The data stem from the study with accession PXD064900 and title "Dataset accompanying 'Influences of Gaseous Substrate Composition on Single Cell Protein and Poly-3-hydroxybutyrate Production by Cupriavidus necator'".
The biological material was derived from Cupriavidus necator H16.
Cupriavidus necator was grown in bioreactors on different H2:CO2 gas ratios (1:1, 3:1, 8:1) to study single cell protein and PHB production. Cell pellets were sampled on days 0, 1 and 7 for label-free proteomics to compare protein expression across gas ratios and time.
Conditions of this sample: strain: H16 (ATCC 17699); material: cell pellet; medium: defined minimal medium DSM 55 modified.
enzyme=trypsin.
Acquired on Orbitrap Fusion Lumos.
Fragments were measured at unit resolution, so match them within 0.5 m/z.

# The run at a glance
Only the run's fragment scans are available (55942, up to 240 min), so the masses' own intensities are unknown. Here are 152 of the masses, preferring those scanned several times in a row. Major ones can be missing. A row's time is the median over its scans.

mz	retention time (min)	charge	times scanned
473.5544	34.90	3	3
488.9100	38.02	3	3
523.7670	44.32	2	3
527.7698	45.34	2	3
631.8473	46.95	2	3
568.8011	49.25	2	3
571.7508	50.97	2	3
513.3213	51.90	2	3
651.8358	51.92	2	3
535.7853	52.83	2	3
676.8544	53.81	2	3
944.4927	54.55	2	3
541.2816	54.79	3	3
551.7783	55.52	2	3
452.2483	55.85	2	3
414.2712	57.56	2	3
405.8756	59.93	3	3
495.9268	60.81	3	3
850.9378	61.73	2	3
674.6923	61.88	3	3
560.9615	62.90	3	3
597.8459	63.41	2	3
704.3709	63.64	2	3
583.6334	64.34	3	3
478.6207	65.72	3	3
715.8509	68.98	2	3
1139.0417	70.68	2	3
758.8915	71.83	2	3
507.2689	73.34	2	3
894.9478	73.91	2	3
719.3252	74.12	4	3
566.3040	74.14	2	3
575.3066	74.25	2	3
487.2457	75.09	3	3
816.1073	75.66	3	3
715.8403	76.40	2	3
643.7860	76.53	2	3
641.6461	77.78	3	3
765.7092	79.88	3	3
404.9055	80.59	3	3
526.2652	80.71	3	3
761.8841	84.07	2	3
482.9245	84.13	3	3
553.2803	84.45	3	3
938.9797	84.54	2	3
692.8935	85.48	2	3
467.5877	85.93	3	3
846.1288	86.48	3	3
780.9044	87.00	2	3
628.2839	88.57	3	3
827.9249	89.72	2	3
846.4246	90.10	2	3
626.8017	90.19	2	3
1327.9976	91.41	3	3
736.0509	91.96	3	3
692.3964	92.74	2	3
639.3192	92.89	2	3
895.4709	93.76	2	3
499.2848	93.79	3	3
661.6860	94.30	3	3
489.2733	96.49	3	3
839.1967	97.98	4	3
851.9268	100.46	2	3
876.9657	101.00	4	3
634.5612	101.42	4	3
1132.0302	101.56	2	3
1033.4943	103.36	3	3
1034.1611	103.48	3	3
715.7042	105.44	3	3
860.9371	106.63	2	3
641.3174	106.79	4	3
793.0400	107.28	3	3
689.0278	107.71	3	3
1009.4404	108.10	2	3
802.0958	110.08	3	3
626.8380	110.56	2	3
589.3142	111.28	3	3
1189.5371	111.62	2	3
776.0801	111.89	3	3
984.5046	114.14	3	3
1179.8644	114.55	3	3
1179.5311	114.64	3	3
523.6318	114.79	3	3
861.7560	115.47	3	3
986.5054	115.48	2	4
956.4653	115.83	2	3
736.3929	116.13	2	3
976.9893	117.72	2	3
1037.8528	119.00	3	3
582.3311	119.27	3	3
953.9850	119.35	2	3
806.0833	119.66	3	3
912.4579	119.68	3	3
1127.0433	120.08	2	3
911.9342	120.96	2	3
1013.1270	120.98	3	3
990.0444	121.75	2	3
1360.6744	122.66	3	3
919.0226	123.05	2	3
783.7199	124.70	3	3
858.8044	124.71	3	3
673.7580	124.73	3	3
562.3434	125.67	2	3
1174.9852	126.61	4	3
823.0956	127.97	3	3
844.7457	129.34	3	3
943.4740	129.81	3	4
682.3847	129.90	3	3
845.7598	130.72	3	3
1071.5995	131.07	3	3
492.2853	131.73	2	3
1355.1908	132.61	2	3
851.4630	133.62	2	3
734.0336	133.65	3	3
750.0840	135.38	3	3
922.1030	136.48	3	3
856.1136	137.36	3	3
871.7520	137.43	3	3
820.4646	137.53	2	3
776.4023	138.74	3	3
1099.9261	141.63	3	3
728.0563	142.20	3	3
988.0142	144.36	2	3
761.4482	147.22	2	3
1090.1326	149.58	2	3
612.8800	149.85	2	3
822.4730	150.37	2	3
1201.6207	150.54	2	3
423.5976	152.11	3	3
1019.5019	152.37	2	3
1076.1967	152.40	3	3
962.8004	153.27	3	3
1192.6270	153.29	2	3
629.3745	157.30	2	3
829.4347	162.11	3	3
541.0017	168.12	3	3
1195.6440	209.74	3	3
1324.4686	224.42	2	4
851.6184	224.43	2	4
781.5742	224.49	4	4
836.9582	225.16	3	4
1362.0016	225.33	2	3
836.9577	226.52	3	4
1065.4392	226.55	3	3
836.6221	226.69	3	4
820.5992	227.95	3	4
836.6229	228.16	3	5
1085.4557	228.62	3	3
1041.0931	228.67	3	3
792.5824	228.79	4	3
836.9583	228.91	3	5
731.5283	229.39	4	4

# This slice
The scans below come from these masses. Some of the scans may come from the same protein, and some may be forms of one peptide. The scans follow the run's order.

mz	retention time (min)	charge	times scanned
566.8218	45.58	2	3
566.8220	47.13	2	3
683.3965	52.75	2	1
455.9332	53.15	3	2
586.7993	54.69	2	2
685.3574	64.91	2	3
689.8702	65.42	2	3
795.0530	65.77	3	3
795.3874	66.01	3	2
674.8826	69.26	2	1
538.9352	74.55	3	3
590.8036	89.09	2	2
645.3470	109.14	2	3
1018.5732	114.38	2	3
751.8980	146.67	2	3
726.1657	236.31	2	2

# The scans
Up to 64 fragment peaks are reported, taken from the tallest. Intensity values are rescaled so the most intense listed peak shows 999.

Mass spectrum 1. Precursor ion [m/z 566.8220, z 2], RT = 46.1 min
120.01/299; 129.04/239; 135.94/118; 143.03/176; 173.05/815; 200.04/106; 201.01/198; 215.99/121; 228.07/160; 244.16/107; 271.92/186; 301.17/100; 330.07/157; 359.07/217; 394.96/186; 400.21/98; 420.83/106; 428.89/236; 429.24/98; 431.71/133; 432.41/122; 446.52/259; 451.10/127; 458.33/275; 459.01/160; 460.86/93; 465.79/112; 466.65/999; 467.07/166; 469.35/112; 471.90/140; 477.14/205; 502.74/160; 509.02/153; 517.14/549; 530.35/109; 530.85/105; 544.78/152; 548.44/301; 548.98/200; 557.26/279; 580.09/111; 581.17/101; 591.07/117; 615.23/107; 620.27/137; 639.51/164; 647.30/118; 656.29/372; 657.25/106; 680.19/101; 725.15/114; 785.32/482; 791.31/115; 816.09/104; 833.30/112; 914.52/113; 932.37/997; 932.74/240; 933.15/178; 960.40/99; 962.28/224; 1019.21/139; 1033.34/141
Assignment: VTFEVKQGPK
Match confidence: 99%
From: Cold shock-like protein CspA (H16_B0002, Q0K5B6)
Fragment assignments: 244.16 = y2; 301.17 = y3; 429.24 = y4; 557.26 = y5; 656.29 = y6; 785.32 = y7; 932.37 = y8; 466.65 = y8 2+; 1033.34 = y9; 517.14 = y9 2+; 201.01 = b2; 477.14 = b4; 129.04 = y1-H2O; 330.07 = b3-H2O; 173.05 = a2; 120.01 = imm. F; 657.25 = y6 M+1

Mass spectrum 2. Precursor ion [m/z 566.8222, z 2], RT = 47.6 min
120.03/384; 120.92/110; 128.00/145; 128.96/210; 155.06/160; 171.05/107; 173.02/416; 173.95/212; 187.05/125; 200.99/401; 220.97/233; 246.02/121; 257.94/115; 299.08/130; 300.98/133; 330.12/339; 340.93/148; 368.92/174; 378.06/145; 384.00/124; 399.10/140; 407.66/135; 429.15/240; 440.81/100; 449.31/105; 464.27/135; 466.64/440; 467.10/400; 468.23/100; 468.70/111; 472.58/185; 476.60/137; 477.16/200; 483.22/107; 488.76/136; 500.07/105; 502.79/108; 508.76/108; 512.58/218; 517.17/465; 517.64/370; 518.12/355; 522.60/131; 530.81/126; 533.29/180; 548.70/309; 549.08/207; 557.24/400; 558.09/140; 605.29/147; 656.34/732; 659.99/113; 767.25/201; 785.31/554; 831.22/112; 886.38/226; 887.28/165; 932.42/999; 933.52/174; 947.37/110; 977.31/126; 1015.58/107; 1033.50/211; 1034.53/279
Same precursor as scan 1, but 2 min later. Recurring here: scan 1's y4, y5, y6, y7, y8, y8 2+, y9 and y9 2+.
Assignment: VTFEVKQGPK
Match confidence: 99%
From: Cold shock-like protein CspA (H16_B0002, Q0K5B6)
Fragment assignments: 300.98 = y3; 429.15 = y4; 557.24 = y5; 656.34 = y6; 785.31 = y7; 932.42 = y8; 466.64 = y8 2+; 1033.50 = y9; 517.17 = y9 2+; 200.99 = b2; 477.16 = b4; 128.96 = y1-H2O; 330.12 = b3-H2O; 173.02 = a2; 120.03 = imm. F; 558.09 = y5 M+1; 933.52 = y8 M+1

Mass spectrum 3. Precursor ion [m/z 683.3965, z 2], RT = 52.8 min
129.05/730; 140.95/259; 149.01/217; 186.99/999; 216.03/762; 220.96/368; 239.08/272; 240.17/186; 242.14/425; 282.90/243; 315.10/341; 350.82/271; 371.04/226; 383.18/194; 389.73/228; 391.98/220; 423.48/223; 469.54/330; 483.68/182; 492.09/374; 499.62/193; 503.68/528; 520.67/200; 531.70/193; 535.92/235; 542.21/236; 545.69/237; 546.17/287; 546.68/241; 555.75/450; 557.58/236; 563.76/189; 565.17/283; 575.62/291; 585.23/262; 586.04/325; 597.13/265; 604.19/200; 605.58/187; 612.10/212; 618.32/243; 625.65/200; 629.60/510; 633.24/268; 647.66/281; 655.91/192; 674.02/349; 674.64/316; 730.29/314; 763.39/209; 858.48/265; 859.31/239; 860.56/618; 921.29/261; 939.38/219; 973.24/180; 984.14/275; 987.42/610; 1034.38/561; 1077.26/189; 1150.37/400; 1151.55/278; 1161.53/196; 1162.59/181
Assignment: QGPKGLQASAIKPA
Match confidence: 90%
From: Cold shock-like protein CspA (H16_B0002, Q0K5B6)
Fragment assignments: 186.99 = y2; 315.10 = y3; 586.04 = y6; 542.21 = y11 2+; 282.90 = b3; 763.39 = b8-NH3; 1161.53 = b12-H2O; 383.18 = a4; 674.02 = precursor-H2O 2+

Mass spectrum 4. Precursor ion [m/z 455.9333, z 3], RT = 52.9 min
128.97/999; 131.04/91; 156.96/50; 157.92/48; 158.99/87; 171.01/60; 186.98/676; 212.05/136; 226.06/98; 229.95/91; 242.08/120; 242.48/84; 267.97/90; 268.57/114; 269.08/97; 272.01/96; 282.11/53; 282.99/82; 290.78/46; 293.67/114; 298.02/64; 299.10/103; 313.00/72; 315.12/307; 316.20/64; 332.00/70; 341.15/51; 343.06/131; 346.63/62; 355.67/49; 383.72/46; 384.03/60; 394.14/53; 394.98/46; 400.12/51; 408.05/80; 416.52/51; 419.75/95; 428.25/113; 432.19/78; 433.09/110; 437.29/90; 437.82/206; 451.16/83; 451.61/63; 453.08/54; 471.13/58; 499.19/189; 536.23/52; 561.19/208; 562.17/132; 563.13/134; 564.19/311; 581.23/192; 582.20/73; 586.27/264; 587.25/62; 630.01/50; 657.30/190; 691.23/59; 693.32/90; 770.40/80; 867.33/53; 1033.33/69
The same neutral mass as scan 3, in a different charge state and at about the same time. Recurring here: that scan's b3, y2, y3 and y6.
Assignment: QGPKGLQASAIKPA
Match confidence: 99%
From: Cold shock-like protein CspA (H16_B0002, Q0K5B6)
Fragment assignments: 186.98 = y2; 315.12 = y3; 428.25 = y4; 499.19 = y5; 586.27 = y6; 293.67 = y6 2+; 657.30 = y7; 282.99 = b3; 581.23 = b6; 867.33 = b9; 298.02 = y3-NH3; 451.16 = b5-NH3; 564.19 = b6-NH3; 582.20 = b6 M+1; 587.25 = y6 M+1

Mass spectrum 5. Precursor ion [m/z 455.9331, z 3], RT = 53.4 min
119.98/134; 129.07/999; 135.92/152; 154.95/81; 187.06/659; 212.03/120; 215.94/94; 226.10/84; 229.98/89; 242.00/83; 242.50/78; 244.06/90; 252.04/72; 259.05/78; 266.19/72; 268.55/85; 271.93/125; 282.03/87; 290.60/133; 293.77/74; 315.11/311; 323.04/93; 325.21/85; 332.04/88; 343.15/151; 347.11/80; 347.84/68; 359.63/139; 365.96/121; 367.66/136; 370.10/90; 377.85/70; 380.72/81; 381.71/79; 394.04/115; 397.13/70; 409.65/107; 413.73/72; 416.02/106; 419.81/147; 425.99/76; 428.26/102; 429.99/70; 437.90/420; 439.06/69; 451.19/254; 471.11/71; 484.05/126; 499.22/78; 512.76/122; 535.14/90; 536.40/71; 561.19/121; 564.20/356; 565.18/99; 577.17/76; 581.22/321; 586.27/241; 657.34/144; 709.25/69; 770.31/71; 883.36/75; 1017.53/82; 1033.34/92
Same precursor as scan 4. Recurring here: scan 4's b6, y2, y3, y4, y5, y6, y6 2+ and y7.
Assignment: QGPKGLQASAIKPA
Match confidence: 99%
From: Cold shock-like protein CspA (H16_B0002, Q0K5B6)
Fragment assignments: 187.06 = y2; 315.11 = y3; 428.26 = y4; 499.22 = y5; 586.27 = y6; 293.77 = y6 2+; 657.34 = y7; 581.22 = b6; 709.25 = b7; 451.19 = b5-NH3; 564.20 = b6-NH3; 565.18 = b6-NH3 M+1

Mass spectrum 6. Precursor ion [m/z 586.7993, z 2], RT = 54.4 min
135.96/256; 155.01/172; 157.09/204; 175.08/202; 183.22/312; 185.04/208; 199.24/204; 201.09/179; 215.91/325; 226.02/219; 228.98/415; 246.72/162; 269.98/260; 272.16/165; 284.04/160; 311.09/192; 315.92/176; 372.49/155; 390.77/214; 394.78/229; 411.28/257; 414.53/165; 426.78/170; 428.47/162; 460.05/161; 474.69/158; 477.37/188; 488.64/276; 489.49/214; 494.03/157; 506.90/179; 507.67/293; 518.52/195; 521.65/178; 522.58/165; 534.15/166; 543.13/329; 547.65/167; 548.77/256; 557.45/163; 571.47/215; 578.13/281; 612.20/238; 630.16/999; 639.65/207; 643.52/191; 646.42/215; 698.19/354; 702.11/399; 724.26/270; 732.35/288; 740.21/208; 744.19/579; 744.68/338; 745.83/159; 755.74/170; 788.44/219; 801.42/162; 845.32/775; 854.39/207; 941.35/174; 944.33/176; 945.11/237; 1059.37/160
Assignment: IDVTNPATGER
Match confidence: 99%
From: NADP-dependent succinate-semialdehyde dehydrogenase I (gabD3, Q0K100)
Fragment assignments: 175.08 = y1; 630.16 = y6; 744.19 = y7; 845.32 = y8; 944.33 = y9; 1059.37 = y10; 228.98 = b2; 543.13 = b5; 201.09 = a2; 612.20 = y6-H2O or a6

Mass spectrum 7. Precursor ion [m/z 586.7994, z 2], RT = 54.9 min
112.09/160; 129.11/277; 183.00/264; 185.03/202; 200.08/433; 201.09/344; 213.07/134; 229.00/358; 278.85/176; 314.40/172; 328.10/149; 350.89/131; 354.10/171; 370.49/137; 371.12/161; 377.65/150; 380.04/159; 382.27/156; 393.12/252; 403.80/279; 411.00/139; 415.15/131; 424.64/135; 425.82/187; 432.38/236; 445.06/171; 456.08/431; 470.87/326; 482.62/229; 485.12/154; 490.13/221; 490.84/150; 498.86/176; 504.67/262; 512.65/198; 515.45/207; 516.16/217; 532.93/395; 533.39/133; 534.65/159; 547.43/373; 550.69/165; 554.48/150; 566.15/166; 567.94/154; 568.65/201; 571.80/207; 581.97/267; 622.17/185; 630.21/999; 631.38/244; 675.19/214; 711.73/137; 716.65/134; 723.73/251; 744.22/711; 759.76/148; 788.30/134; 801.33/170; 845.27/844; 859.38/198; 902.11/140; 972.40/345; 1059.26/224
The same precursor as scan 6. Shared peaks include that scan's b2, y6, y7, y8 and y10.
Assignment: IDVTNPATGER
Match confidence: 99%
From: NADP-dependent succinate-semialdehyde dehydrogenase I (gabD3, Q0K100)
Fragment assignments: 630.21 = y6; 744.22 = y7; 845.27 = y8; 1059.26 = y10; 229.00 = b2; 328.10 = b3; 445.06 = y4-NH3; 516.16 = y5-NH3; 622.17 = b6-H2O; 631.38 = y6 M+1

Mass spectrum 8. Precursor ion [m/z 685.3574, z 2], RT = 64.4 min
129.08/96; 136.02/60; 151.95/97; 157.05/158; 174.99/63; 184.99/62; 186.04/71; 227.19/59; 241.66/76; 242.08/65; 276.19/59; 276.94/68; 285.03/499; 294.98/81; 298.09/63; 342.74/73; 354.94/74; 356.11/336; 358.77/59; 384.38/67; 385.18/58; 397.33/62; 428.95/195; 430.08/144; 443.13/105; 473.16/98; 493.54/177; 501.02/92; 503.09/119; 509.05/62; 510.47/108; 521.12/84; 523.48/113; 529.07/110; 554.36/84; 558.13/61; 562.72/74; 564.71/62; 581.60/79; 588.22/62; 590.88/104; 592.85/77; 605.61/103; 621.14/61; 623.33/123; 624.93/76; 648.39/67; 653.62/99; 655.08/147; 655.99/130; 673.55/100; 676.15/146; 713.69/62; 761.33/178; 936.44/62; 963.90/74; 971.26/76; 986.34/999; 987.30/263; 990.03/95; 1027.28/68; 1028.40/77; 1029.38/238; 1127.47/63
Assignment: VGQVPQLGADETR
Match confidence: 99%
From: NADP-dependent succinate-semialdehyde dehydrogenase I (gabD3, Q0K100)
Fragment assignments: 174.99 = y1; 276.19 = y2; 986.34 = y9; 493.54 = y9 2+; 285.03 = b3; 503.09 = y4-NH3; 129.08 = a2; 356.11 = a4; 157.05 = b2 or y1-H2O; 761.33 = y7 or b8-H2O; 676.15 = precursor-H2O 2+; 987.30 = y9 M+1

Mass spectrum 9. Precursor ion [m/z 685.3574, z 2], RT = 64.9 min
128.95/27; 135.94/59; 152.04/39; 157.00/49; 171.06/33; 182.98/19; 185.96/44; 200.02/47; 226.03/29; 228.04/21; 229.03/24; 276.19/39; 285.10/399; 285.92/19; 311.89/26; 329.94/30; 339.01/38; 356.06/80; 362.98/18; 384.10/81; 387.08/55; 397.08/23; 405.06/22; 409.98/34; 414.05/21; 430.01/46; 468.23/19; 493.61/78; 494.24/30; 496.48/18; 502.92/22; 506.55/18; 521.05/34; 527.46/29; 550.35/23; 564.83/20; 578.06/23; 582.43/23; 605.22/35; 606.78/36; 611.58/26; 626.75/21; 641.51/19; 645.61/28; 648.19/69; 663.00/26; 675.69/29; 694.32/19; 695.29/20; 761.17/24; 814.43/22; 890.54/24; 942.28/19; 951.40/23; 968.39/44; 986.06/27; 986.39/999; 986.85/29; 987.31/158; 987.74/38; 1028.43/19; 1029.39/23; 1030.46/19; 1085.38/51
Same precursor as scan 8. Recurring here: scan 8's b3, y2 and y9.
Assignment: VGQVPQLGADETR
Match confidence: 99%
From: NADP-dependent succinate-semialdehyde dehydrogenase I (gabD3, Q0K100)
Fragment assignments: 276.19 = y2; 405.06 = y3; 648.19 = y6; 986.39 = y9; 1085.38 = y10; 285.10 = b3; 384.10 = b4; 387.08 = y3-H2O; 968.39 = y9-H2O; 128.95 = a2; 356.06 = a4

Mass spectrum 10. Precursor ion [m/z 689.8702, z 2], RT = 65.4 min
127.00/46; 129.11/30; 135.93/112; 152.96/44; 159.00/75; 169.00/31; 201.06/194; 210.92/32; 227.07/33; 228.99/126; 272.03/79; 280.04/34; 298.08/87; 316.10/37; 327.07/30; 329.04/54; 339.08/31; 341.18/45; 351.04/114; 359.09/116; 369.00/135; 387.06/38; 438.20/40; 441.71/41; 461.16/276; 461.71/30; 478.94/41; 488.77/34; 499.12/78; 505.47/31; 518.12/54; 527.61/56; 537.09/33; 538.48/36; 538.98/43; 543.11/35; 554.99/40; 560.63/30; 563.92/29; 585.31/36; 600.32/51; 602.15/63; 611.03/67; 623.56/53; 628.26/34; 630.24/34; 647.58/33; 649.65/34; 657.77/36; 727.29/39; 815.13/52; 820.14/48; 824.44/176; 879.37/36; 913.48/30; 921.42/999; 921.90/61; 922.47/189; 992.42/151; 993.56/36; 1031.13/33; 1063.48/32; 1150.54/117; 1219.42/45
Assignment: EVSAAPPVEQVPR
Match confidence: 99%
From: FAD-dependent oxidoreductase (E6A55_18990, A0AAE5ZGT6)
Fragment assignments: 272.03 = y2; 499.12 = y4; 628.26 = y5; 727.29 = y6; 824.44 = y7; 921.42 = y8; 461.16 = y8 2+; 992.42 = y9; 1063.48 = y10; 1150.54 = y11; 228.99 = b2; 316.10 = b3; 387.06 = b4; 210.92 = b2-H2O; 298.08 = b3-H2O; 369.00 = b4-H2O; 537.09 = b6-H2O; 201.06 = a2; 359.09 = a4; 993.56 = y9 M+1

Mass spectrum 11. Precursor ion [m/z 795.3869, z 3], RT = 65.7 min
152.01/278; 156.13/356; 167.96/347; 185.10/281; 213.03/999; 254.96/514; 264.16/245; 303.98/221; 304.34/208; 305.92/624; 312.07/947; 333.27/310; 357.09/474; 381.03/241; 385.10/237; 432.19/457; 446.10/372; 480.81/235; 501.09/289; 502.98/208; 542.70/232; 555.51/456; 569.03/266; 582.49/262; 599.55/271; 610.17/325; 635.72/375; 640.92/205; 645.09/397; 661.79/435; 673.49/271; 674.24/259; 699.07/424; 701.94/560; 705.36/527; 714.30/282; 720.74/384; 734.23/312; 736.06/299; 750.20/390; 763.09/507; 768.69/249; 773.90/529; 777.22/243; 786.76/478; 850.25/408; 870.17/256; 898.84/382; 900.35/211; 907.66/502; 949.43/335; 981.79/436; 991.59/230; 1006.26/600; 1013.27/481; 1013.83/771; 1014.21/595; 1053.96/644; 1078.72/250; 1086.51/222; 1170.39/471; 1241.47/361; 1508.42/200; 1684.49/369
Assignment: VIGSPDPYGKQIDGM[Oxidation]GAATSSTSK isolated at M+1
Match confidence: 75%
From: 2-methyl-aconitate isomerase (Q937N7), if the peptide is right
Fragment assignments: 167.96 = y3 2+; 610.17 = y6; 1013.27 = y11; 1241.47 = y13; 907.66 = y18 2+; 1013.83 = y20 2+; 213.03 = b2; 357.09 = b4; 569.03 = b6; 714.30 = b14 2+; 981.79 = b20 2+; 768.69 = y16-H2O 2+; 185.10 = a2; 705.36 = y21 3+ or b14-H2O 2+

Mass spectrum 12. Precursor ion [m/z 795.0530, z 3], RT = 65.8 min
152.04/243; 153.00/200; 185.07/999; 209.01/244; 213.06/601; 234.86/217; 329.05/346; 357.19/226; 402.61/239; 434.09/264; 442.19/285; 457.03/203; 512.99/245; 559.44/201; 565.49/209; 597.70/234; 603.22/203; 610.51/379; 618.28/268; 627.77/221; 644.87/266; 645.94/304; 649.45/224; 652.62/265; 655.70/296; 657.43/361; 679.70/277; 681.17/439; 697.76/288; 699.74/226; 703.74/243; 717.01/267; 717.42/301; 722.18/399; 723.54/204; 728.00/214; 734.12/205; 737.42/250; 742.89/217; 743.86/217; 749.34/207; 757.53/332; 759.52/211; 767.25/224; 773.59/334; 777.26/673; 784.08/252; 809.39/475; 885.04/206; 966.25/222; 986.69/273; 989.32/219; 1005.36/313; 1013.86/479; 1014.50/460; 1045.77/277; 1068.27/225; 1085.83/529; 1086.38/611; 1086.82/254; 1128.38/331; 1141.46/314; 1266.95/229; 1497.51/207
Assignment: VIGSPDPYGKQIDGM[Oxidation]GAATSSTSK
Match confidence: 90%
From: 2-methyl-aconitate isomerase (Q937N7)
Fragment assignments: 610.51 = y6; 681.17 = y7; 809.39 = y9; 1128.38 = y12; 1497.51 = y15; 749.34 = y15 2+; 1013.86 = y20 2+; 1086.38 = y22 2+; 213.06 = b2; 357.19 = b4; 1014.50 = b10; 185.07 = a2

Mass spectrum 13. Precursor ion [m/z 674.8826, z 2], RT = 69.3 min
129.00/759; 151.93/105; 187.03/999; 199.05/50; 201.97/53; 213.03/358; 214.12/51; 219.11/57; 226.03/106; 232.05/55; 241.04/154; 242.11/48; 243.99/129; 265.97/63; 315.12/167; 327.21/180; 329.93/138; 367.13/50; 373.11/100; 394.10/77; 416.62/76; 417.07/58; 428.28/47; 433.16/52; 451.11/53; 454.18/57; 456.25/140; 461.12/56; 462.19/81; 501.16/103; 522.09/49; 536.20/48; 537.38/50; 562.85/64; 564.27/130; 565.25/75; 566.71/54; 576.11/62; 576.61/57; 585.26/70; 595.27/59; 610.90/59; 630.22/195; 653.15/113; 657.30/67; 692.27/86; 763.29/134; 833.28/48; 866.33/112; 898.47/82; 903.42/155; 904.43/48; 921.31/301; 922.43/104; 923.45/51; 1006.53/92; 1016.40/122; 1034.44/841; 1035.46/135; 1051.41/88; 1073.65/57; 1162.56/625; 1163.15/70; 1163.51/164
Compared with scan 5, this peptide measures about 17.03 Da lighter. The peaks in common include scan 5's y2, y3, y4 and y7. Moved by the same mass: that scan's b6 to 564.27, b7 to 692.27.
Assignment: [Gln->pyro-Glu]-QGPKGLQASAIKPA
Match confidence: 99%
From: Cold shock-like protein CspA (H16_B0002, Q0K5B6)
Fragment assignments: 187.03 = y2; 315.12 = y3; 428.28 = y4; 657.30 = y7; 898.47 = y9; 265.97 = b3; 394.10 = b4; 451.11 = b5; 564.27 = b6; 692.27 = b7; 763.29 = b8; 921.31 = b10; 1034.44 = b11; 1162.56 = b12; 151.93 = b2-NH3; 433.16 = b5-H2O; 833.28 = b9-NH3; 903.42 = b10-H2O; 1016.40 = b11-H2O; 536.20 = a6; 1006.53 = a11; 922.43 = b10 M+1; 1035.46 = b11 M+1

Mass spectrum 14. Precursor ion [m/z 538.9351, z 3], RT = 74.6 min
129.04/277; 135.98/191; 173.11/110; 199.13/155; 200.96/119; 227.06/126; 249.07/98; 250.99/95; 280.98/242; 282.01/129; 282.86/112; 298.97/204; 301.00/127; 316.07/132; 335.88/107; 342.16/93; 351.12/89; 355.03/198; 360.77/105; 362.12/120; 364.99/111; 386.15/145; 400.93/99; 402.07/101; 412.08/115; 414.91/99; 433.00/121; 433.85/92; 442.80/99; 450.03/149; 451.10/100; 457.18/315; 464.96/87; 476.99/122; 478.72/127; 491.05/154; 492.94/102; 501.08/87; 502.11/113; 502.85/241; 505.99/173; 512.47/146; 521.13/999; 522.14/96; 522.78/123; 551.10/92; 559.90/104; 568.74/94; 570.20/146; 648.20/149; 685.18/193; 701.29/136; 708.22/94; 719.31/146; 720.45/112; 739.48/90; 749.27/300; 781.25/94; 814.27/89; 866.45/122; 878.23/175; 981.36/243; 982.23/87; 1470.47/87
Assignment: SIHLNTAEDIAQM[Oxidation]R
Match confidence: 99%
From: Methionine aminopeptidase (map, Q0KA15)
Fragment assignments: 450.03 = y3; 521.13 = y4; 749.27 = y6; 878.23 = y7; 708.22 = y12 2+; 200.96 = b2; 866.45 = b8; 981.36 = b9; 491.05 = b9 2+; 648.20 = b6-H2O; 719.31 = b7-H2O; 173.11 = a2; 522.14 = y4 M+1; 982.23 = b9 M+1

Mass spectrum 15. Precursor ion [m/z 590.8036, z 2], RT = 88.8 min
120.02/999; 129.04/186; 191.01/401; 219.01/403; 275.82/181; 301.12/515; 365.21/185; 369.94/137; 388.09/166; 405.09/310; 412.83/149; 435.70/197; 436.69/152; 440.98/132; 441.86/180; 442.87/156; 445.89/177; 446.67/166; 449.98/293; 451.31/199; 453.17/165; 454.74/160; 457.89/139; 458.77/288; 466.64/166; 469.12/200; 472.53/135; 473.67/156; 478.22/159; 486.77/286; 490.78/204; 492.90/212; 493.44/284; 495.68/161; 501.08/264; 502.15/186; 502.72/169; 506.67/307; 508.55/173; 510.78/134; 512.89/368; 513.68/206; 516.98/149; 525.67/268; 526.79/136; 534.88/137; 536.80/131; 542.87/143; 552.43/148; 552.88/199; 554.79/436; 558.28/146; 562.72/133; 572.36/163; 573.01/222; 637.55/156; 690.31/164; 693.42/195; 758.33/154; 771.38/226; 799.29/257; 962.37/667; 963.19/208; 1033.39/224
Assignment: FAGFEQLSPGK
Match confidence: 99%
From: Cytochrome c1 (qcrC, Q0K6A7)
Fragment assignments: 301.12 = y3; 388.09 = y4; 501.08 = y5; 758.33 = y7; 453.17 = y8 2+; 962.37 = y9; 1033.39 = y10; 219.01 = b2; 129.04 = y1-H2O; 405.09 = b4-H2O; 191.01 = a2; 963.19 = y9 M+1

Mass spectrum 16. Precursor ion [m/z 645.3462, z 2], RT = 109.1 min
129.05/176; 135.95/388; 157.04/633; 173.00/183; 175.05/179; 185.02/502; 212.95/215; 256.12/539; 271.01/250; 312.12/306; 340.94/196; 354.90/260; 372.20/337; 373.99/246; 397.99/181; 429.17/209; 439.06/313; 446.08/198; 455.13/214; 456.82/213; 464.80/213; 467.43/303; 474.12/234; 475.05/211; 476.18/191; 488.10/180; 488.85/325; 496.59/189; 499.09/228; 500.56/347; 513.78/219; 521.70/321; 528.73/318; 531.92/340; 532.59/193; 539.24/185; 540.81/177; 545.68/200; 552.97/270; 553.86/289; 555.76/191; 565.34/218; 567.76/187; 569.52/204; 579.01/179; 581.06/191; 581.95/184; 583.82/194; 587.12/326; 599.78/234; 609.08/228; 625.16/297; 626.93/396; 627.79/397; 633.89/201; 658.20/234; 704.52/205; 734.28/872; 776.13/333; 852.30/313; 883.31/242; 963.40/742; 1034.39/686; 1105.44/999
Assignment: ALAANDFALLDR
Match confidence: 99%
From: Alpha/beta hydrolase (H16_A1537, Q0KBF2)
Fragment assignments: 175.05 = y1; 587.12 = y5; 734.28 = y6; 963.40 = y8; 1034.39 = y9; 1105.44 = y10; 185.02 = b2; 256.12 = b3; 157.04 = a2

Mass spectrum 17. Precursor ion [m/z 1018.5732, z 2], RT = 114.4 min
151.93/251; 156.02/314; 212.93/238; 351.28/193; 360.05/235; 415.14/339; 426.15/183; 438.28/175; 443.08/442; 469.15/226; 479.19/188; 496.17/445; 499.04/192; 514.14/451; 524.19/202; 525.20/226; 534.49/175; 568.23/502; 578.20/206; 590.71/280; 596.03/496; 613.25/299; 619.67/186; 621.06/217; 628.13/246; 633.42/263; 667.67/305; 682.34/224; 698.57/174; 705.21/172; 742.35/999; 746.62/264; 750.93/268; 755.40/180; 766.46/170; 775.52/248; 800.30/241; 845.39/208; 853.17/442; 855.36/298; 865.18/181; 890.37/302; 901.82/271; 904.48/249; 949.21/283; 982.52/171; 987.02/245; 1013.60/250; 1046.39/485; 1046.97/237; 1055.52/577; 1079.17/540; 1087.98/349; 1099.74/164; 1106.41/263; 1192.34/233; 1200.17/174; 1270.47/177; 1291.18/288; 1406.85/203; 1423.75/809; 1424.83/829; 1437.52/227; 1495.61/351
Assignment: VAGTNVAPGTITVLPDGINVK
Match confidence: 90%
From: DUF1439 domain-containing protein (H16_A2872, Q0K7S3)
Fragment assignments: 360.05 = y3; 742.35 = y7; 855.36 = y8; 1055.52 = y10; 1423.75 = y14; 443.08 = b5; 613.25 = b7; 426.15 = b5-NH3; 524.19 = b6-H2O; 525.20 = b6-NH3; 415.14 = a5; 682.34 = a8; 1424.83 = y14 M+1

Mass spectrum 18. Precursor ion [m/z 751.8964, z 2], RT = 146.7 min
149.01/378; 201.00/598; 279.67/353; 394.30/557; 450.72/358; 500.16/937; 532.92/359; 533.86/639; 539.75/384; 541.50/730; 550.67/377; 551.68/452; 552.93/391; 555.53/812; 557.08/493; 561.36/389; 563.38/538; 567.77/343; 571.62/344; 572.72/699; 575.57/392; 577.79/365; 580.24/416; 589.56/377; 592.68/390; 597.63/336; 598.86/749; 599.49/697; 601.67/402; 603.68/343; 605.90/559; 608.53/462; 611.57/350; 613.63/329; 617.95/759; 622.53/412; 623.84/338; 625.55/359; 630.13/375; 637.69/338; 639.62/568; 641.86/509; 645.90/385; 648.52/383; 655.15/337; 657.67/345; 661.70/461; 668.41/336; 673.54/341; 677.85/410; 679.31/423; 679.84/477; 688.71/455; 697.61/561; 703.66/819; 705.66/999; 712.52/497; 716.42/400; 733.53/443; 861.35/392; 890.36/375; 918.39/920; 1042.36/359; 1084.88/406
Assignment: SLVDGLGDFVPDLR
Match confidence: 40%
From: Alpha/beta hydrolase (H16_A1537, Q0KBF2), if the peptide is right
Fragment assignments: 500.16 = y4; 861.35 = y7; 918.39 = y8; 201.00 = b2

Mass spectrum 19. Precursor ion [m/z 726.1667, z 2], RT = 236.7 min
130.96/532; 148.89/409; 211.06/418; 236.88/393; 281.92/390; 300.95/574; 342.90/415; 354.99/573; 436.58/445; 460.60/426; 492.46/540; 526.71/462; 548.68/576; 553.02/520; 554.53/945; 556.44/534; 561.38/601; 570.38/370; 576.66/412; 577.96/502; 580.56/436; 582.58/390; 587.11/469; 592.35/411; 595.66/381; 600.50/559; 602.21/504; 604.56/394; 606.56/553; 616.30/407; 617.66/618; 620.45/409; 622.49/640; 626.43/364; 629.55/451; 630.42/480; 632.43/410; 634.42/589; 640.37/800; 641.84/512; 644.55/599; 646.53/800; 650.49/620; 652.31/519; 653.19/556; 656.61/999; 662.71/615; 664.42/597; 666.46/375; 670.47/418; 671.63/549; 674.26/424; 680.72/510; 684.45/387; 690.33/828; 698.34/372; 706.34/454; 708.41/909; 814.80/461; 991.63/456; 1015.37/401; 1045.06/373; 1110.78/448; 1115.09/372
Assignment: none found

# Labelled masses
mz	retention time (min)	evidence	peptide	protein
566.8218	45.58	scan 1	VTFEVKQGPK	Cold shock-like protein CspA (Q0K5B6)
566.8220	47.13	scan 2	VTFEVKQGPK	Cold shock-like protein CspA (Q0K5B6)
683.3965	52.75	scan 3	QGPKGLQASAIKPA	Cold shock-like protein CspA (Q0K5B6)
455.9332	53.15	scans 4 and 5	QGPKGLQASAIKPA	Cold shock-like protein CspA (Q0K5B6)
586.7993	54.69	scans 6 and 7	IDVTNPATGER	gabD3
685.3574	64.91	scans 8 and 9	VGQVPQLGADETR	gabD3
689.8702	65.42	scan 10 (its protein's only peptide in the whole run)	EVSAAPPVEQVPR	FAD-dependent oxidoreductase (A0AAE5ZGT6) (rests on one peptide)
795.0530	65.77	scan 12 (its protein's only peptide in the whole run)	VIGSPDPYGKQIDGM[Oxidation]GAATSSTSK	2-methyl-aconitate isomerase (Q937N7) (rests on one peptide)
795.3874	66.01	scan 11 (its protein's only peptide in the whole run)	VIGSPDPYGKQIDGM[Oxidation]GAATSSTSK isolated at M+1 (uncertain)	2-methyl-aconitate isomerase (Q937N7), if the peptide is right (rests on one peptide)
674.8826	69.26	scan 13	[Gln->pyro-Glu]-QGPKGLQASAIKPA	Cold shock-like protein CspA (Q0K5B6)
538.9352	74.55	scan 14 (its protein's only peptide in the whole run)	SIHLNTAEDIAQM[Oxidation]R	map (rests on one peptide)
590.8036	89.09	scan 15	FAGFEQLSPGK	qcrC
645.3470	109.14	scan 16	ALAANDFALLDR	Alpha/beta hydrolase (Q0KBF2)
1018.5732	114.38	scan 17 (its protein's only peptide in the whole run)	VAGTNVAPGTITVLPDGINVK	DUF1439 domain-containing protein (Q0K7S3) (rests on one peptide)
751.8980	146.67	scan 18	SLVDGLGDFVPDLR (only a guess)	Alpha/beta hydrolase (Q0KBF2), if the peptide is right
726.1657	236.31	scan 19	unassigned	-

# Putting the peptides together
- Scans 1, 2, 3, 4, 5 and 13: 2 peptides of Cold shock-like protein CspA (H16_B0002, Q0K5B6). These scans cover residues 48-67 of its 67 residues.
- Scans 6, 7, 8 and 9: 2 peptides of NADP-dependent succinate-semialdehyde dehydrogenase I (gabD3, Q0K100). These scans cover residues 27-50 of its 482 residues.